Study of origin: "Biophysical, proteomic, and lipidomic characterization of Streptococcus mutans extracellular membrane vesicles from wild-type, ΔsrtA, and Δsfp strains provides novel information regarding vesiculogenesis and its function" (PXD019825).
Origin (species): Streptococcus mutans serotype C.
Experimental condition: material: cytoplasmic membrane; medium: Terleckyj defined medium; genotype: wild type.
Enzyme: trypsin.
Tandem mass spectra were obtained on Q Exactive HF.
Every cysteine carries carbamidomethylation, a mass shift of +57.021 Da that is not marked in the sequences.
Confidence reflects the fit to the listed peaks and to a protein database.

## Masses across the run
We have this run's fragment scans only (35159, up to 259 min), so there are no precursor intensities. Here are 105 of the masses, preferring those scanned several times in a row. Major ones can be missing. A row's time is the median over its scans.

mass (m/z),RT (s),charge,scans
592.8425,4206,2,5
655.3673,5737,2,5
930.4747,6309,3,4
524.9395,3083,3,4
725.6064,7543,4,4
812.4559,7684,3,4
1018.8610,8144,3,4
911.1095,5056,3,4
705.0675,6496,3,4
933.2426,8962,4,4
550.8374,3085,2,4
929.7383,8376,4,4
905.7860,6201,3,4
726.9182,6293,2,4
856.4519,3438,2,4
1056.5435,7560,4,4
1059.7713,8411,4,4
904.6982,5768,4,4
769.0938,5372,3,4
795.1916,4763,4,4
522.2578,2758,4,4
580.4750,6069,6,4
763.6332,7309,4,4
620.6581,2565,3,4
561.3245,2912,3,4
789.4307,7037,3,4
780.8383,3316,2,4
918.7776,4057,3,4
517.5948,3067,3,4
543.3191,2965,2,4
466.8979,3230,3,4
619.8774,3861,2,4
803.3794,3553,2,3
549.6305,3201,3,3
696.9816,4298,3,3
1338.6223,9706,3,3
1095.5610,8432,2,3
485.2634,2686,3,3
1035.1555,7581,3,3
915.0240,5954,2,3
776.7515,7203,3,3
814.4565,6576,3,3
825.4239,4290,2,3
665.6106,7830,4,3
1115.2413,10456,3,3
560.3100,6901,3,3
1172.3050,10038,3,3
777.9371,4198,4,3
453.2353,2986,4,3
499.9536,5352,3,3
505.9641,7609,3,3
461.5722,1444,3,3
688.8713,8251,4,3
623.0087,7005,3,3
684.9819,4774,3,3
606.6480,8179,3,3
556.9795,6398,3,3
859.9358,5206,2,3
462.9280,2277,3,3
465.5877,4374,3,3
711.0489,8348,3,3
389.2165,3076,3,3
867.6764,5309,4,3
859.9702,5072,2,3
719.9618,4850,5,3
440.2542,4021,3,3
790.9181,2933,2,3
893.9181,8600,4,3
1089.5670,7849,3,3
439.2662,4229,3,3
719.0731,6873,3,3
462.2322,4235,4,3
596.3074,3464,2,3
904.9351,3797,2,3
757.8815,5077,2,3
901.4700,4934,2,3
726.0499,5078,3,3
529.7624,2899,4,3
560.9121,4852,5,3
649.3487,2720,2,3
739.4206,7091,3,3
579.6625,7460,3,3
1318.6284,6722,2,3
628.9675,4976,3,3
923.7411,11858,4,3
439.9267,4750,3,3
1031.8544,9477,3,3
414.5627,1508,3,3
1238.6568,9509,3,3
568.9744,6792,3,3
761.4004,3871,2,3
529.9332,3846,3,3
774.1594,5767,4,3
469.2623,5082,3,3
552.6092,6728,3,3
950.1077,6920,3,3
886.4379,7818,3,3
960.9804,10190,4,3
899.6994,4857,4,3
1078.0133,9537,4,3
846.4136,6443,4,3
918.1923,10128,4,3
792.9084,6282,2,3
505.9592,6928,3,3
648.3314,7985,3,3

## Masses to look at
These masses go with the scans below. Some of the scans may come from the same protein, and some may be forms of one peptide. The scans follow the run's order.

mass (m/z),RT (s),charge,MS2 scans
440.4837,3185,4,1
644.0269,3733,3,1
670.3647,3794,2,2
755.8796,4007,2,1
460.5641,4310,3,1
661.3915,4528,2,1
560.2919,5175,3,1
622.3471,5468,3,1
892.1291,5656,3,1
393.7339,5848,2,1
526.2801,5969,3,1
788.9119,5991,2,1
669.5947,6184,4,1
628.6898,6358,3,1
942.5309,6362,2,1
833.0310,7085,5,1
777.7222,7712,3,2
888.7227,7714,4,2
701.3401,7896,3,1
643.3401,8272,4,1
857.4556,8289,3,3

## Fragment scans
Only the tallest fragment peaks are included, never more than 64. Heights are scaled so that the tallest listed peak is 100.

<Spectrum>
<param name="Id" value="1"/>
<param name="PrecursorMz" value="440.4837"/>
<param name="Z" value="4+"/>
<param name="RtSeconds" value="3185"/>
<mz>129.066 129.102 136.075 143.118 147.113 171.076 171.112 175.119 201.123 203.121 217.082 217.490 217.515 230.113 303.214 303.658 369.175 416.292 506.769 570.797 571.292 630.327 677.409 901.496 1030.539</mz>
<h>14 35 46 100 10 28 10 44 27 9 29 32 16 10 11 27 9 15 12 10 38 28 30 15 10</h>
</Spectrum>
Best match: GLTDLTQESHNFIKR
How sure: confident, 99%
Protein: Alpha-galactosidase (aga, P27756)
Interpreted peaks: a2 = 143.118; b2 = 171.112; y1 = 175.119; int(TD) = 217.082; int(TQ) = 230.113; y2 = 303.214; b4-H2O = 369.175; y3 = 416.292; y8-H2O++ = 506.769; y9-H2O++ = 570.797; y9-NH3++ = 571.292; y10++ = 630.327; y5 = 677.409; y7 = 901.496; y8 = 1030.539

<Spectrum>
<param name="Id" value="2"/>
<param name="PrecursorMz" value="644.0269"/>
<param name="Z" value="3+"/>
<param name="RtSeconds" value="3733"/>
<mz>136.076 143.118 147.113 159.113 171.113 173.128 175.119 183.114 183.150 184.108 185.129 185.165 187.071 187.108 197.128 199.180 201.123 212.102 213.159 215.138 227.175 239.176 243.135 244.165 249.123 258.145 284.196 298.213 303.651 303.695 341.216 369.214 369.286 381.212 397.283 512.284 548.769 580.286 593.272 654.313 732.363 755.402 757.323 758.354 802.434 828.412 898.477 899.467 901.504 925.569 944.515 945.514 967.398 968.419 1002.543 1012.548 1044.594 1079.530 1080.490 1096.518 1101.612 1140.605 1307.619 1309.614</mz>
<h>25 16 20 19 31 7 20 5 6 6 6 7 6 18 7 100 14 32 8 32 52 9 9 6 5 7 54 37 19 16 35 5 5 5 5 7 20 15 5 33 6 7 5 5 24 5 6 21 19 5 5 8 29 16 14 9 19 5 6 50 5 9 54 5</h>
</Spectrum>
Best match: IIAVLIPNPEDKDGNPPK
How sure: confident, 99%
Protein: Peptide deformylase (def, Q8DWC2)
Interpreted peaks: y1 = 147.113; y3++ = 171.113; int(PN-CO) = 184.108; int(IA) = 185.129; int(VL-CO) = 185.165; a2 = 199.180; int(PN) = 212.102; int(VL) = 213.159; b2 = 227.175; y2 = 244.165; int(IAV) = 284.196; b3 = 298.213; y3 = 341.216; a4 = 369.286; b4 = 397.283; y5 = 512.284; y10++ = 548.769; y12++ = 654.313; y7 = 755.402; y10 = 1096.518; y12 = 1307.619

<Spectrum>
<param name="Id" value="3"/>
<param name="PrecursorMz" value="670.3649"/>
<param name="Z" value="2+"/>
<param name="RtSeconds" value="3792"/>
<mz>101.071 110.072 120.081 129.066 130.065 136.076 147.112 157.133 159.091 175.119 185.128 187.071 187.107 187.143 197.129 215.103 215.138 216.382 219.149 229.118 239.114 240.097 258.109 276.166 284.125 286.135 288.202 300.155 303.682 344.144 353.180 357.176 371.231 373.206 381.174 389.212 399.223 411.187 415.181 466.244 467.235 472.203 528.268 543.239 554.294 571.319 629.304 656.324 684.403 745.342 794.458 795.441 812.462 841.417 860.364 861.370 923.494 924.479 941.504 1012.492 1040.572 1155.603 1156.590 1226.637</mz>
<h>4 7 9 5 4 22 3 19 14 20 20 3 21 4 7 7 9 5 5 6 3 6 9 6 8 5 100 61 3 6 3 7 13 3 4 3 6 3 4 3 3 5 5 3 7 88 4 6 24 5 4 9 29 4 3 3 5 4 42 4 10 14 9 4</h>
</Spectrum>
Best match: LADVEQIPADIR
How sure: confident, 99%
Protein: Superoxide dismutase [Mn/Fe] (sodA, P09738)
Interpreted peaks: immonium Q = 101.071; a2 = 157.133; y1 = 175.119; b2 = 185.128; int(AD) = 187.071; int(DV-CO) = 187.107; int(DV) = 215.103; int(VE) = 229.118; int(EQ-H2O) = 240.097; int(EQ) = 258.109; int(PAD) = 284.125; y2 = 288.202; b3 = 300.155; int(DVE) = 344.144; int(VEQ) = 357.176; a4 = 371.231; b4 = 399.223; int(ADVE) = 415.181; int(DVEQ) = 472.203; b5 = 528.268; y5-NH3 = 554.294; y5 = 571.319; b6 = 656.324; y6 = 684.403; y7-H2O = 794.458; y7-NH3 = 795.441; y7 = 812.462; y8-H2O = 923.494; y8-NH3 = 924.479; y8 = 941.504; y9 = 1040.572; y10 = 1155.603; y11 = 1226.637

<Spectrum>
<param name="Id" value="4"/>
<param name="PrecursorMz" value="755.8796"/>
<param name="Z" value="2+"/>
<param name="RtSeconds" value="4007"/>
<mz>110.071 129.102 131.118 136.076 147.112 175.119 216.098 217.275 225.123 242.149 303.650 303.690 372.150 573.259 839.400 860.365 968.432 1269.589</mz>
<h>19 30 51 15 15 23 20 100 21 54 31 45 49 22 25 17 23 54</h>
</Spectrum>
Best match: IQSTIEMMETTVK
How sure: fairly confident, 90%
Protein: Alpha-galactosidase (aga, P27756)
Interpreted peaks: y1-H2O = 129.102; y1 = 147.112; b2-NH3 = 225.123; b2 = 242.149; y7 = 839.400; y8 = 968.432; y11 = 1269.589

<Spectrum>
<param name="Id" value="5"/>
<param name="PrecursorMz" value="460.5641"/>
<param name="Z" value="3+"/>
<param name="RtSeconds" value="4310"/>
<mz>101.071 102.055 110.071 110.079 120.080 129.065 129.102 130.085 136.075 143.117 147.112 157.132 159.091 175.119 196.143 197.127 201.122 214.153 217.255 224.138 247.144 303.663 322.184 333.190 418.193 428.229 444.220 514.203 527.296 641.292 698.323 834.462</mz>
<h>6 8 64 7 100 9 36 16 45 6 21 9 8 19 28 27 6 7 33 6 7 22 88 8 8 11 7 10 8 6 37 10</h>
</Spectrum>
Best match: QIFGVHGFGDFR
How sure: fairly confident, 90%
Protein: Alpha-galactosidase (aga, P27756)
Interpreted peaks: a1 = 101.071; immonium H = 110.071; immonium F = 120.080; y1 = 175.119; a2 = 214.153; b2-H2O = 224.138; y2 = 322.184; y7++ = 418.193; b4-H2O = 428.229; b5-H2O = 527.296; y5 = 641.292; y6 = 698.323

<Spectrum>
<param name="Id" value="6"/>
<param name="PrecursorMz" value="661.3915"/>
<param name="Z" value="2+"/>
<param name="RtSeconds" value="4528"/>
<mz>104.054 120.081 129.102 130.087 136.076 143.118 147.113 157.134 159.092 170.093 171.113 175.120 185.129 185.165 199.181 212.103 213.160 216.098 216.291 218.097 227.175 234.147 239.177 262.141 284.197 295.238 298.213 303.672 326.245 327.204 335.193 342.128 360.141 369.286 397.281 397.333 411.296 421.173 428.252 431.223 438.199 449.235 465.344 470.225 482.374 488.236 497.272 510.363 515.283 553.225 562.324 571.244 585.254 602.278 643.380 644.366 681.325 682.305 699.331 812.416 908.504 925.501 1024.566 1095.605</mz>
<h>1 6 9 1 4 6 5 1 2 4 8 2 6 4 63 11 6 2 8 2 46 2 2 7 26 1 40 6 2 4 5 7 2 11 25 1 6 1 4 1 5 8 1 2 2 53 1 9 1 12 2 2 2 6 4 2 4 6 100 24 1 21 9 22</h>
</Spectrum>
Relative to scan 2, this peptide measures about 608.29 Da lighter. Shared peaks include scan 2's b2, b3, b4 and y1. Shifted by that mass: scan 2's y10 to 488.236 (y4 here), y12 to 699.331 (y6 here).
Best match: IIAVLIPNPEDK
How sure: confident, 99%
Protein: Peptide deformylase (def, Q8DWC2)
Interpreted peaks: y1-H2O = 129.102; y1-NH3 = 130.087; int(AV-CO) = 143.118; y1 = 147.113; int(IA-CO) = 157.134; int(AV) = 171.113; int(IA) = 185.129; int(VL-CO) = 185.165; a2 = 199.181; int(PN) = 212.103; int(VL) = 213.160; b2 = 227.175; y2 = 262.141; int(IAV) = 284.197; b3 = 298.213; int(VLI) = 326.245; int(PED) = 342.128; a4 = 369.286; b4 = 397.281; int(PNPE) = 438.199; y4-H2O = 470.225; a5 = 482.374; y4 = 488.236; b5 = 510.363; int(PNPED) = 553.225; y5-NH3 = 585.254; y5 = 602.278; y6-H2O = 681.325; y6-NH3 = 682.305; y6 = 699.331; y7 = 812.416; y8 = 925.501; y9 = 1024.566; y10 = 1095.605

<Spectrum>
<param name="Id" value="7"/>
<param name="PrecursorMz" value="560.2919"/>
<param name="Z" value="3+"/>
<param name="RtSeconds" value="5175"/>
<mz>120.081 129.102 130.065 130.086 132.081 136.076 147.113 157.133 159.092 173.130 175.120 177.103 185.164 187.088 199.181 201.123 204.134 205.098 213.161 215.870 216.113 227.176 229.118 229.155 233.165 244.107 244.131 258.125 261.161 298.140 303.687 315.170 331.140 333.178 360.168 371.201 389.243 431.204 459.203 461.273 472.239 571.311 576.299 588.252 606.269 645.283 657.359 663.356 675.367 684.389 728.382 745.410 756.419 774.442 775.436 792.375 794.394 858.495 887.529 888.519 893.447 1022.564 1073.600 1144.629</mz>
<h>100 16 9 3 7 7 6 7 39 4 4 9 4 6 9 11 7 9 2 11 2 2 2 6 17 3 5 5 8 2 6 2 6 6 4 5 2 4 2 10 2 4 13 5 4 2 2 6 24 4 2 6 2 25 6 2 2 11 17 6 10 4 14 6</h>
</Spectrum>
Best match: FGSGWAWLVVDKEGK
How sure: confident, 99%
Protein: Superoxide dismutase [Mn/Fe] (sodA, P09738)
Interpreted peaks: immonium F = 120.081; y1-H2O = 129.102; y1-NH3 = 130.086; y1 = 147.113; immonium W = 159.092; a2 = 177.103; int(LV-CO) = 185.164; b2-H2O = 187.088; y2 = 204.134; b2 = 205.098; int(LV) = 213.161; int(GW-CO) = 216.113; int(GW) = 244.107; int(DK) = 244.131; int(WA) = 258.125; y3-H2O = 315.170; b4-H2O = 331.140; y3 = 333.178; y4 = 461.273; int(VDKE) = 472.239; y5 = 576.299; b6-H2O = 588.252; b6 = 606.269; y6-H2O = 657.359; y6 = 675.367; y7-H2O = 756.419; y7 = 774.442; y8 = 887.529; y9 = 1073.600; y10 = 1144.629

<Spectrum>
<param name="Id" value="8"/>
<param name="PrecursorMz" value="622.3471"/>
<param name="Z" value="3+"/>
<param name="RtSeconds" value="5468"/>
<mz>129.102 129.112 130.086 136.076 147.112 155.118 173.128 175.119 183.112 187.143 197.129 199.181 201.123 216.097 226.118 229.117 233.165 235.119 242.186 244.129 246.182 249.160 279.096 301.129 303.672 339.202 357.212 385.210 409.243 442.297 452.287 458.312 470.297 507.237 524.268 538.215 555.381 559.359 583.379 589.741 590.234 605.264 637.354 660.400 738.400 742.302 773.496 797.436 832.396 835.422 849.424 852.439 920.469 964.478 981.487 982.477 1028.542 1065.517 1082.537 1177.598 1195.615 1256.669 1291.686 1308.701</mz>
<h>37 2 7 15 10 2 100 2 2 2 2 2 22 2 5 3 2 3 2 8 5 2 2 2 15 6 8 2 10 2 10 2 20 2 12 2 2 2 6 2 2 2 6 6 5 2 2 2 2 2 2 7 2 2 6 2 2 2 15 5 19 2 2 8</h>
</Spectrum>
Best match: TVLDKLLTENTIDYVK
How sure: confident, 99%
Protein: Alpha-galactosidase (aga, P27756)
Interpreted peaks: y1-H2O = 129.102; y1-NH3 = 130.086; immonium Y = 136.076; y1 = 147.112; a2 = 173.128; b2-H2O = 183.112; b2 = 201.123; int(NT) = 216.097; int(LD) = 229.117; int(KL) = 242.186; int(DK) = 244.129; y2 = 246.182; int(DY) = 279.096; int(LDK) = 357.212; y3 = 409.243; int(LDKL) = 470.297; y4 = 524.268; y5 = 637.354; y6 = 738.400; y7-NH3 = 835.422; y7 = 852.439; y8 = 981.487; y9-NH3 = 1065.517; y9 = 1082.537; y10-H2O = 1177.598; y10 = 1195.615; y11-NH3 = 1291.686; y11 = 1308.701

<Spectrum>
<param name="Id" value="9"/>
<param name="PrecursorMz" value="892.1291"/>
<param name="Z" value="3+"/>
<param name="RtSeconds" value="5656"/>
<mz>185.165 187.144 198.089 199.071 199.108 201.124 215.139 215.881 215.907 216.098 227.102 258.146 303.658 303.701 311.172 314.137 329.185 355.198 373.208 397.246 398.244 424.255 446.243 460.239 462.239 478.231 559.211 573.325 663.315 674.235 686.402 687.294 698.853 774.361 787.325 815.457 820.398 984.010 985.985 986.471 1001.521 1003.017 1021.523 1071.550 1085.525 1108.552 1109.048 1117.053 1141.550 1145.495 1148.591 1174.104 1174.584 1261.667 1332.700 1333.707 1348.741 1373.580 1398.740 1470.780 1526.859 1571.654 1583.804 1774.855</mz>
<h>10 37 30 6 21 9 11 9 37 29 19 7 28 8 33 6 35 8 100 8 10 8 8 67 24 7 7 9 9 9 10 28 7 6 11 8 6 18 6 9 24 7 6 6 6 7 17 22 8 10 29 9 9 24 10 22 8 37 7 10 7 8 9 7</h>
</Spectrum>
Best match: QSLINNGGGHLNHALFWELLSPEK
How sure: confident, 99%
Protein: Superoxide dismutase [Mn/Fe] (sodA, P09738)
Interpreted peaks: b2-H2O = 198.089; b2-NH3 = 199.071; int(PE-CO) = 199.108; int(SL) = 201.124; b2 = 216.098; int(PE) = 227.102; y2-H2O = 258.146; b3-H2O = 311.172; b3 = 329.185; y3-H2O = 355.198; y3 = 373.208; b4-H2O = 424.255; y4 = 460.239; y5 = 573.325; b13-NH3++ = 663.315; y6 = 686.402; y7 = 815.457; b18-H2O++ = 985.985; b18-NH3++ = 986.471; y8 = 1001.521; y18++ = 1003.017; y20-NH3++ = 1108.552; y20-NH3++ isotope = 1109.048; y20++ = 1117.053; y9 = 1148.591; y10 = 1261.667; y11 = 1332.700; y13 = 1583.804

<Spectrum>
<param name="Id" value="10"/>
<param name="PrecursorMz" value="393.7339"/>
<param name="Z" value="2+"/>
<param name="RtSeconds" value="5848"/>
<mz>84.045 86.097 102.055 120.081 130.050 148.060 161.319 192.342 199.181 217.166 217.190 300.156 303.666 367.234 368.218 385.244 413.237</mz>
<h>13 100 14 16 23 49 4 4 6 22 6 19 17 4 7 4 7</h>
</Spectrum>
Best match: EGLLLIE
How sure: fairly confident, 95%
Protein: Peptide deformylase (def, Q8DWC2)
Interpreted peaks: immonium E-H2O = 84.045; immonium L/I = 86.097; a1 = 102.055; y1-H2O = 130.050; y1 = 148.060; b3 = 300.156; a4 = 385.244; b4 = 413.237

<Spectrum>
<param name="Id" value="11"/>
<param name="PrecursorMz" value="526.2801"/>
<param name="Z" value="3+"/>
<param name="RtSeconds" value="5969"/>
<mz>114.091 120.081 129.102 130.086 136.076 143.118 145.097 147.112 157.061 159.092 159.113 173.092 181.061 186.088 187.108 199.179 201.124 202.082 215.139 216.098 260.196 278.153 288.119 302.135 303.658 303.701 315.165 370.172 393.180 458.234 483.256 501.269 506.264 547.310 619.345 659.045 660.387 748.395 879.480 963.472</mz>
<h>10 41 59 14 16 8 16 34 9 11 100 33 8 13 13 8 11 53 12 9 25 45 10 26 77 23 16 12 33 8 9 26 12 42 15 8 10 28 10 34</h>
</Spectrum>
Best match: SVSNLISQELLDMK
How sure: confident, 99%
Protein: ORF2 protein (ORF2, P95775)
Interpreted peaks: y1-H2O = 129.102; y1-NH3 = 130.086; y1 = 147.112; a2 = 159.113; b2 = 187.108; y2 = 278.153; int(SNL) = 315.165; b4-H2O = 370.172; y3 = 393.180; b5-H2O = 483.256; b5 = 501.269; y4 = 506.264; y5 = 619.345; y6 = 748.395; y8 = 963.472

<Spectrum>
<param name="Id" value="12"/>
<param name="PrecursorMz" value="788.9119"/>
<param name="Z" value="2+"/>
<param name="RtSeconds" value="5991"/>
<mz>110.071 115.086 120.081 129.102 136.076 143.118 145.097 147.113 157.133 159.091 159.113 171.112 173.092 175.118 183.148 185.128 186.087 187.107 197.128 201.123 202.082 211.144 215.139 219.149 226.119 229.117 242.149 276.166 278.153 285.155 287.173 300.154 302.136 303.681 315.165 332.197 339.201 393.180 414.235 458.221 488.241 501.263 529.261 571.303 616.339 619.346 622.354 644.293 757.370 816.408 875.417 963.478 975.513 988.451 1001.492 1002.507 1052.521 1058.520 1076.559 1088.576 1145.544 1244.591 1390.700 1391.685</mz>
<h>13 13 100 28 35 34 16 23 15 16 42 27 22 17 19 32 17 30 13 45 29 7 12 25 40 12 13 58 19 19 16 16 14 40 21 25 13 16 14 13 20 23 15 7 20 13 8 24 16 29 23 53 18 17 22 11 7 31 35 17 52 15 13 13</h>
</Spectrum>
The same neutral mass as scan 11, in a different charge state and at about the same time. The peaks in common include that scan's b2, b5, y1, y2, y3, y5 and y8.
Best match: SVSNLISQELLDMK
How sure: fairly confident, 90%
Protein: ORF2 protein (ORF2, P95775)
Interpreted peaks: y1-H2O = 129.102; y1 = 147.113; a2 = 159.113; b2 = 187.107; y2 = 278.153; y3 = 393.180; b5 = 501.263; y5 = 619.346; y8 = 963.478; y9 = 1076.559; y12 = 1390.700

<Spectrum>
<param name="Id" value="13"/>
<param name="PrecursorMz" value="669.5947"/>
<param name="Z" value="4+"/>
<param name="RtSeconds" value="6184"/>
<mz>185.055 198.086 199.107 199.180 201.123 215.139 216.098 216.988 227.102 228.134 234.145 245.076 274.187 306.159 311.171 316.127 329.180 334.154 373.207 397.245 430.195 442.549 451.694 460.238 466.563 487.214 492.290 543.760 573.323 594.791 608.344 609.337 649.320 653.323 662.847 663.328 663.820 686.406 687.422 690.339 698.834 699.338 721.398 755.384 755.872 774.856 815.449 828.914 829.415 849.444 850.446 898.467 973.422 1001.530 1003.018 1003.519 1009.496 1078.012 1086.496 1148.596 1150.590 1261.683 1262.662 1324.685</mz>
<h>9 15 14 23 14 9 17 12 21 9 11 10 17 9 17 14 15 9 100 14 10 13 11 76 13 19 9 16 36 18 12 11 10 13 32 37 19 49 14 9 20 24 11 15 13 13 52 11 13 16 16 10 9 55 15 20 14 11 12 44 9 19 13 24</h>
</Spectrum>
Best match: QSLINN(deam)GGGHLNHALFWELLSPEK
How sure: tentative, 45%
Other contenders: QSLINNGGGHLN(deam)HALFWELLSPEK [doubtful, 30%]; QSLIN(deam)NGGGHLNHALFWELLSPEK [doubtful, 5%]
The doubt is over which residue is modified.
Protein: Superoxide dismutase [Mn/Fe] (sodA, P09738)
Interpreted peaks (first sequence): b2-H2O = 198.086; int(PE-CO) = 199.107; int(SL) = 201.123; b2 = 216.098; int(PE) = 227.102; int(IN) = 228.134; int(FW-CO) = 306.159; b3-H2O = 311.171; int(WE) = 316.127; b3 = 329.180; int(FW) = 334.154; y3 = 373.207; y4 = 460.238; y5 = 573.323; b12-H2O++ = 594.791; b6-H2O = 653.323; y6 = 686.406; b14-H2O++ = 698.834; b14-H2O++ isotope = 699.338; b15-H2O++ = 755.384; b15-NH3++ = 755.872; y7 = 815.449; b16-H2O++ = 828.914; b16-H2O++ isotope = 829.415; y8 = 1001.530; y18++ = 1003.018; y18++ isotope = 1003.519; y9 = 1148.596; y10 = 1261.683

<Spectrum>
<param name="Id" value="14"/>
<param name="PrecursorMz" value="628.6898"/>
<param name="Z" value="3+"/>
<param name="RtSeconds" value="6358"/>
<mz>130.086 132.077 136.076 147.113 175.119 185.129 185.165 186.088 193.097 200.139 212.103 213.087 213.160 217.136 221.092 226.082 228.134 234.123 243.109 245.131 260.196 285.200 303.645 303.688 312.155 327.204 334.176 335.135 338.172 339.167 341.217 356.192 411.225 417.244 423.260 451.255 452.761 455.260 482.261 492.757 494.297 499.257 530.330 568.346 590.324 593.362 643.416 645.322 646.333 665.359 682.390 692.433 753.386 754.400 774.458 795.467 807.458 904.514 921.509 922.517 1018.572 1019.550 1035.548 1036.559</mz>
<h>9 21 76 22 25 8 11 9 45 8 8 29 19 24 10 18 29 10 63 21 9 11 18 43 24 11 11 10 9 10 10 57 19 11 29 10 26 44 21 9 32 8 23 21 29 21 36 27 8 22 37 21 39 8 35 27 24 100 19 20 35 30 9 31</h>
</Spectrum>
Best match: NQLVLNLANPDVVAYIK
How sure: confident, 99%
Protein: Alpha-galactosidase (aga, P27756)
Interpreted peaks: y1-NH3 = 130.086; immonium Y = 136.076; y1 = 147.113; int(LA) = 185.129; int(LV-CO) = 185.165; int(AN) = 186.088; int(LN-CO) = 200.139; int(NP) = 212.103; int(PD) = 213.087; int(LV) = 213.160; b2-NH3 = 226.082; int(LN) = 228.134; b2 = 243.109; y2 = 260.196; int(PDV) = 312.155; int(VLN) = 327.204; int(VAY) = 334.176; b3-NH3 = 339.167; int(QLV) = 341.217; b3 = 356.192; int(PDVV) = 411.225; y3 = 423.260; y8++ = 452.761; b4 = 455.260; int(PDVVA) = 482.261; y4 = 494.297; b5 = 568.346; y5 = 593.362; int(PDVVAY) = 645.322; b6-NH3 = 665.359; b6 = 682.390; y6 = 692.433; b7 = 795.467; y7 = 807.458; y8 = 904.514

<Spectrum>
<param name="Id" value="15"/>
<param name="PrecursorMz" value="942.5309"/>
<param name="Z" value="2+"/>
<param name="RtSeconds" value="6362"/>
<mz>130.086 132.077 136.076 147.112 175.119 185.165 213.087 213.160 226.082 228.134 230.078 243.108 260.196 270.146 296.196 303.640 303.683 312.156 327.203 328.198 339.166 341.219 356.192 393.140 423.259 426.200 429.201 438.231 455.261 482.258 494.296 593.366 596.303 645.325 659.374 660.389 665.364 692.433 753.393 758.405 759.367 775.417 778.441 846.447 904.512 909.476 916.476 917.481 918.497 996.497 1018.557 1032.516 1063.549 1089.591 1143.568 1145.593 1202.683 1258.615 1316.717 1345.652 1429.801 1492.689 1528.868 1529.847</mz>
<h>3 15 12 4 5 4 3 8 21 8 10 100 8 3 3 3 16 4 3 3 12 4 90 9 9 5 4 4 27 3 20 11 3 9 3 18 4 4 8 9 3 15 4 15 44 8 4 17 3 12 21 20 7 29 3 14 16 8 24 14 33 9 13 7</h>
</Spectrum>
The same neutral mass as scan 14, at another charge and at about the same time. Recurring here: scan 14's b4, y1, y2, y3, y4, y5, y6 and y8.
Best match: NQLVLNLANPDVVAYIK
How sure: confident, 99%
Protein: Alpha-galactosidase (aga, P27756)
Interpreted peaks: y1-NH3 = 130.086; immonium Y = 136.076; y1 = 147.112; int(LV-CO) = 185.165; int(PD) = 213.087; int(LV) = 213.160; b2-NH3 = 226.082; int(LN) = 228.134; b2 = 243.108; y2 = 260.196; int(PDV) = 312.156; int(VLN) = 327.203; a3 = 328.198; b3-NH3 = 339.166; int(QLV) = 341.219; b3 = 356.192; y3 = 423.259; int(NPDV) = 426.200; b4-NH3 = 438.231; b4 = 455.261; int(PDVVA) = 482.258; y4 = 494.296; y5 = 593.366; int(PDVVAY) = 645.325; b6-NH3 = 665.364; y6 = 692.433; b7-NH3 = 778.441; y8 = 904.512; y9 = 1018.557; y10 = 1089.591; y11 = 1202.683; y12 = 1316.717; y13 = 1429.801; y14 = 1528.868

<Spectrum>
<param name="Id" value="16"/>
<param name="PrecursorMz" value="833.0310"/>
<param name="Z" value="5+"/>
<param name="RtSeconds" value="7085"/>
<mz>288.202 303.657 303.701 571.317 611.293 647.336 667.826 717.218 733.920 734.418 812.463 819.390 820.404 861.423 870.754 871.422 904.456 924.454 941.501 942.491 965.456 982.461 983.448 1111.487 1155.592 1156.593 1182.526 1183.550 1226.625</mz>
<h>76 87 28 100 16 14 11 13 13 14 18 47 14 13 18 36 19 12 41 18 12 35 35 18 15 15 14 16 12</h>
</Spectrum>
Compared with scan 3, the neutral mass is about 2821.40 Da heavier. Shared peaks include scan 3's y2, y5, y7, y8, y10 and y11.
Best match: HHATYVANANAALEKHPEIGENLEVLLADVEQIPADIR
How sure: fairly confident, 90%
Protein: Superoxide dismutase [Mn/Fe] (sodA, P09738)
Interpreted peaks: y2 = 288.202; y5 = 571.317; b12++ = 611.293; b13++ = 667.826; y7 = 812.463; b24+++ = 870.754; b17-H2O++ = 904.456; y8 = 941.501; b9 = 965.456; y10 = 1155.592; y10 isotope = 1156.593; y11 = 1226.625

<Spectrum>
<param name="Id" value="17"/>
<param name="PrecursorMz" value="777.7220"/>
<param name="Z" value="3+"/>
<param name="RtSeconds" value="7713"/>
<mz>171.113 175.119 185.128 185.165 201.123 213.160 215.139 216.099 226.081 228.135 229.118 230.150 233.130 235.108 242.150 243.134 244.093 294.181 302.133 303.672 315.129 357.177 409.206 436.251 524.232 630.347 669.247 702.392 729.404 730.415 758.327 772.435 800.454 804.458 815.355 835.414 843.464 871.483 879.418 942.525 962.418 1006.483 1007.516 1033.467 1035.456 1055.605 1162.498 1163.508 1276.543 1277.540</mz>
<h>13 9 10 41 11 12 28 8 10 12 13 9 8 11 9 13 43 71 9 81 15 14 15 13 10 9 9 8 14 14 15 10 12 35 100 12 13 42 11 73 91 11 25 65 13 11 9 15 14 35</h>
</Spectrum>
Best match: TKVTAEVAAAINEAFGSFDDFK
How sure: confident, 99%
Protein: Superoxide dismutase [Mn/Fe] (sodA, P09738)
Interpreted peaks: int(VA) = 171.113; int(AI) = 185.128; int(VT) = 201.123; int(NE-CO) = 216.099; int(NE-H2O) = 226.081; int(IN) = 228.135; int(EV) = 229.118; b2 = 230.150; int(SF) = 235.108; b5-H2O++ = 242.150; int(NE) = 244.093; y2 = 294.181; int(TAE) = 302.133; int(NEA) = 315.129; int(INE) = 357.177; y3 = 409.206; b9++ = 436.251; y4 = 524.232; b6 = 630.347; b7 = 729.404; y6 = 758.327; b8 = 800.454; y7 = 815.355; b9 = 871.483; b10 = 942.525; y8 = 962.418; y9 = 1033.467; b11 = 1055.605; y10 = 1162.498; y11 = 1276.543

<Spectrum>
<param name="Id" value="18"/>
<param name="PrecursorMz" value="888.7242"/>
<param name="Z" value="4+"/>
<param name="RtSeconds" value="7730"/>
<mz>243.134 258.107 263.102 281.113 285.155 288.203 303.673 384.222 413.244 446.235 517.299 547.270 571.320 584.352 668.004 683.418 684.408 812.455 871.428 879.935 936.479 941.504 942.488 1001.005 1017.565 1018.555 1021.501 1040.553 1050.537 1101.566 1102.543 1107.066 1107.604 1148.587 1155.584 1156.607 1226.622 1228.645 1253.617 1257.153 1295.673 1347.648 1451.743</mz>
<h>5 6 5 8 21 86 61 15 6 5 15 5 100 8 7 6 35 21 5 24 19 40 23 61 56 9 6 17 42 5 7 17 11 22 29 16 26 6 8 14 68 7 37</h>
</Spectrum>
Relative to scan 16, the neutral mass is about 609.25 Da lighter. The peaks in common include scan 16's y2, y5, y7, y8, y10 and y11.
Best match: VANANAALEKHPEIGENLEVLLADVEQIPADIR
How sure: fairly confident, 90%
Protein: Superoxide dismutase [Mn/Fe] (sodA, P09738)
Interpreted peaks: int(LE) = 243.134; int(EQ) = 258.107; b3 = 285.155; y2 = 288.203; y5 = 571.320; y6 = 684.408; y7 = 812.455; b17-NH3++ = 871.428; b17++ = 879.935; b18++ = 936.479; y8 = 941.504; b19++ = 1001.005; y9 = 1040.553; b20++ = 1050.537; b11-H2O = 1101.566; b11-NH3 = 1102.543; b21++ = 1107.066; y10 = 1155.584; y11 = 1226.622

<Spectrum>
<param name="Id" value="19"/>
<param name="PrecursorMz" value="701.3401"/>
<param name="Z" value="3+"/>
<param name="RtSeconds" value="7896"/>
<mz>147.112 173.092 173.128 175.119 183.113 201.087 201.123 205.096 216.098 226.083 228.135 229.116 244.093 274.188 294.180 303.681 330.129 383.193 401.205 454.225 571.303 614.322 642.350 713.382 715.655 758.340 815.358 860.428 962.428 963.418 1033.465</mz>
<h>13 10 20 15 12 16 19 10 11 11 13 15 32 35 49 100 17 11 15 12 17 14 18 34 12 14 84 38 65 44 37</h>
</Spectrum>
Compared with scan 17, the neutral mass is about 229.15 Da lighter. The peaks in common include scan 17's y2, y6, y7, y8 and y9. Shifted by that mass: that scan's b6 to 401.205 (b4 here), b8 to 571.303 (b6 here), b9 to 642.350 (b7 here), b10 to 713.382 (b8 here).
Best match: VTAEVAAAINEAFGSFDDFK
How sure: confident, 99%
Protein: Superoxide dismutase [Mn/Fe] (sodA, P09738)
Interpreted peaks: y1 = 147.112; int(TA) = 173.092; a2 = 173.128; b2-H2O = 183.113; int(AE) = 201.087; b2 = 201.123; int(FG) = 205.096; int(NE-CO) = 216.098; int(NE-H2O) = 226.083; int(IN) = 228.135; int(EV) = 229.116; int(NE) = 244.093; y2 = 294.180; b4-H2O = 383.193; b4 = 401.205; b6 = 571.303; b7 = 642.350; b8 = 713.382; y6 = 758.340; y7 = 815.358; y8 = 962.428; y9 = 1033.465

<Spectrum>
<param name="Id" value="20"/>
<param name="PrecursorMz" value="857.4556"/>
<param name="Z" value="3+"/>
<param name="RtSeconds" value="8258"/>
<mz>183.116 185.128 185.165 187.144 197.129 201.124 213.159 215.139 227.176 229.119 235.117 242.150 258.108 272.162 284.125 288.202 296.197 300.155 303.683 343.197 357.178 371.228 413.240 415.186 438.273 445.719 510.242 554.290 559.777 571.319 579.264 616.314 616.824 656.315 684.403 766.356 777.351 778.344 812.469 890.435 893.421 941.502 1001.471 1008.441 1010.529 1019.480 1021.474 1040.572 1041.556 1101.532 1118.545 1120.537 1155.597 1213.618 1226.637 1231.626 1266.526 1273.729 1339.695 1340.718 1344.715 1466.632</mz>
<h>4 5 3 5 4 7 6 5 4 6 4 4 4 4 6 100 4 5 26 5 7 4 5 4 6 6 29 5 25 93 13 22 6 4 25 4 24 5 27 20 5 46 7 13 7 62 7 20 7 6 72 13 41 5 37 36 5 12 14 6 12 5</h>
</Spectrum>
Relative to scan 18, the neutral mass is about 981.52 Da lighter. The peaks in common include that scan's y2, y5, y6, y8, y9, y10 and y11. Moved by the same mass, divided by the ion's charge: scan 18's b18++ to 445.719 (b8++ here), b19++ to 510.242 (b9++ here), b20++ to 559.777 (b10++ here), b21++ to 616.314 (b11++ here).
Best match: HPEIGENLEVLLADVEQIPADIR
How sure: confident, 99%
Protein: Superoxide dismutase [Mn/Fe] (sodA, P09738)
Interpreted peaks: int(LA) = 185.128; int(VL-CO) = 185.165; int(EV-CO) = 201.124; int(VL) = 213.159; int(LL) = 227.176; int(EV) = 229.119; b2 = 235.117; int(QI) = 242.150; int(EQ) = 258.108; int(PAD) = 284.125; y2 = 288.202; int(EIG) = 300.155; int(ENL) = 357.178; int(LLAD) = 413.240; b8++ = 445.719; b9++ = 510.242; y5-NH3 = 554.290; b10++ = 559.777; y5 = 571.319; b11++ = 616.314; y6 = 684.403; b7 = 777.351; b8 = 890.435; y8 = 941.502; b9-H2O = 1001.471; y18-NH3++ = 1010.529; b9 = 1019.480; y9 = 1040.572; b10 = 1118.545; y10 = 1155.597; b11-H2O = 1213.618; y11 = 1226.637; b11 = 1231.626; b12 = 1344.715

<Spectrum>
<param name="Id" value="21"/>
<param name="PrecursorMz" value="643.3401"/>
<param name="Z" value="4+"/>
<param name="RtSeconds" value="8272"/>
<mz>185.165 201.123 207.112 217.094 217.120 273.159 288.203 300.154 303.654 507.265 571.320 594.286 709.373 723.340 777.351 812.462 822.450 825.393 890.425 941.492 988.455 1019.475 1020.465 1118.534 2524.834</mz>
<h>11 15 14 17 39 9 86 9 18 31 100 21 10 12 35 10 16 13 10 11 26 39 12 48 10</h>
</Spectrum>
The same neutral mass as scan 20, at another charge and at about the same time. Shared peaks include scan 20's b7, b8, b9, b10, y2, y5 and y8.
Best match: HPEIGENLEVLLADVEQIPADIR
How sure: fairly confident, 90%
Protein: Superoxide dismutase [Mn/Fe] (sodA, P09738)
Interpreted peaks: y2 = 288.203; int(EIG) = 300.154; y5 = 571.320; b7 = 777.351; y7 = 812.462; b8 = 890.425; y8 = 941.492; b9 = 1019.475; b10 = 1118.534

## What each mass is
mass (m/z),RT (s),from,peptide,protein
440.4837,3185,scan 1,GLTDLTQESHNFIKR,aga
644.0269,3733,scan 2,IIAVLIPNPEDKDGNPPK,def
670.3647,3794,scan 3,LADVEQIPADIR,sodA
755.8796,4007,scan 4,IQSTIEMMETTVK,aga
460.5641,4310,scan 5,QIFGVHGFGDFR,aga
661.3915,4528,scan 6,IIAVLIPNPEDK,def
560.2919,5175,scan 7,FGSGWAWLVVDKEGK,sodA
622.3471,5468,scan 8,TVLDKLLTENTIDYVK,aga
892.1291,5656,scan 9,QSLINNGGGHLNHALFWELLSPEK,sodA
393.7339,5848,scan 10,EGLLLIE,def
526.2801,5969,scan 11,SVSNLISQELLDMK,ORF2
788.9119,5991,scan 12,SVSNLISQELLDMK,ORF2
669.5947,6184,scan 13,QSLINN(deam)GGGHLNHALFWELLSPEK (site uncertain),sodA
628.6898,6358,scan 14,NQLVLNLANPDVVAYIK,aga
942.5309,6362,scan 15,NQLVLNLANPDVVAYIK,aga
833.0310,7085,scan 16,HHATYVANANAALEKHPEIGENLEVLLADVEQIPADIR,sodA
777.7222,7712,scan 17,TKVTAEVAAAINEAFGSFDDFK,sodA
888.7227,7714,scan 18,VANANAALEKHPEIGENLEVLLADVEQIPADIR,sodA
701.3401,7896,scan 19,VTAEVAAAINEAFGSFDDFK,sodA
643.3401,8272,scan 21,HPEIGENLEVLLADVEQIPADIR,sodA
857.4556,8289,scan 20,HPEIGENLEVLLADVEQIPADIR,sodA

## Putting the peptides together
- Scans 1, 4, 5, 8, 14 and 15: 5 peptides of Alpha-galactosidase (aga, P27756). These scans cover residues 71-82, 297-311, 438-470 and 660-672 of its 720 residues.
- Scans 2, 6 and 10: 3 peptides of Peptide deformylase (def, Q8DWC2). These scans cover residues 84-101 and 198-204 of its 204 residues.
- Scans 3, 7, 9, 13, 16, 17, 18, 19, 20 and 21: 8 peptides of Superoxide dismutase [Mn/Fe] (sodA, P09738). These scans cover residues 31-114 and 125-139 of its 203 residues.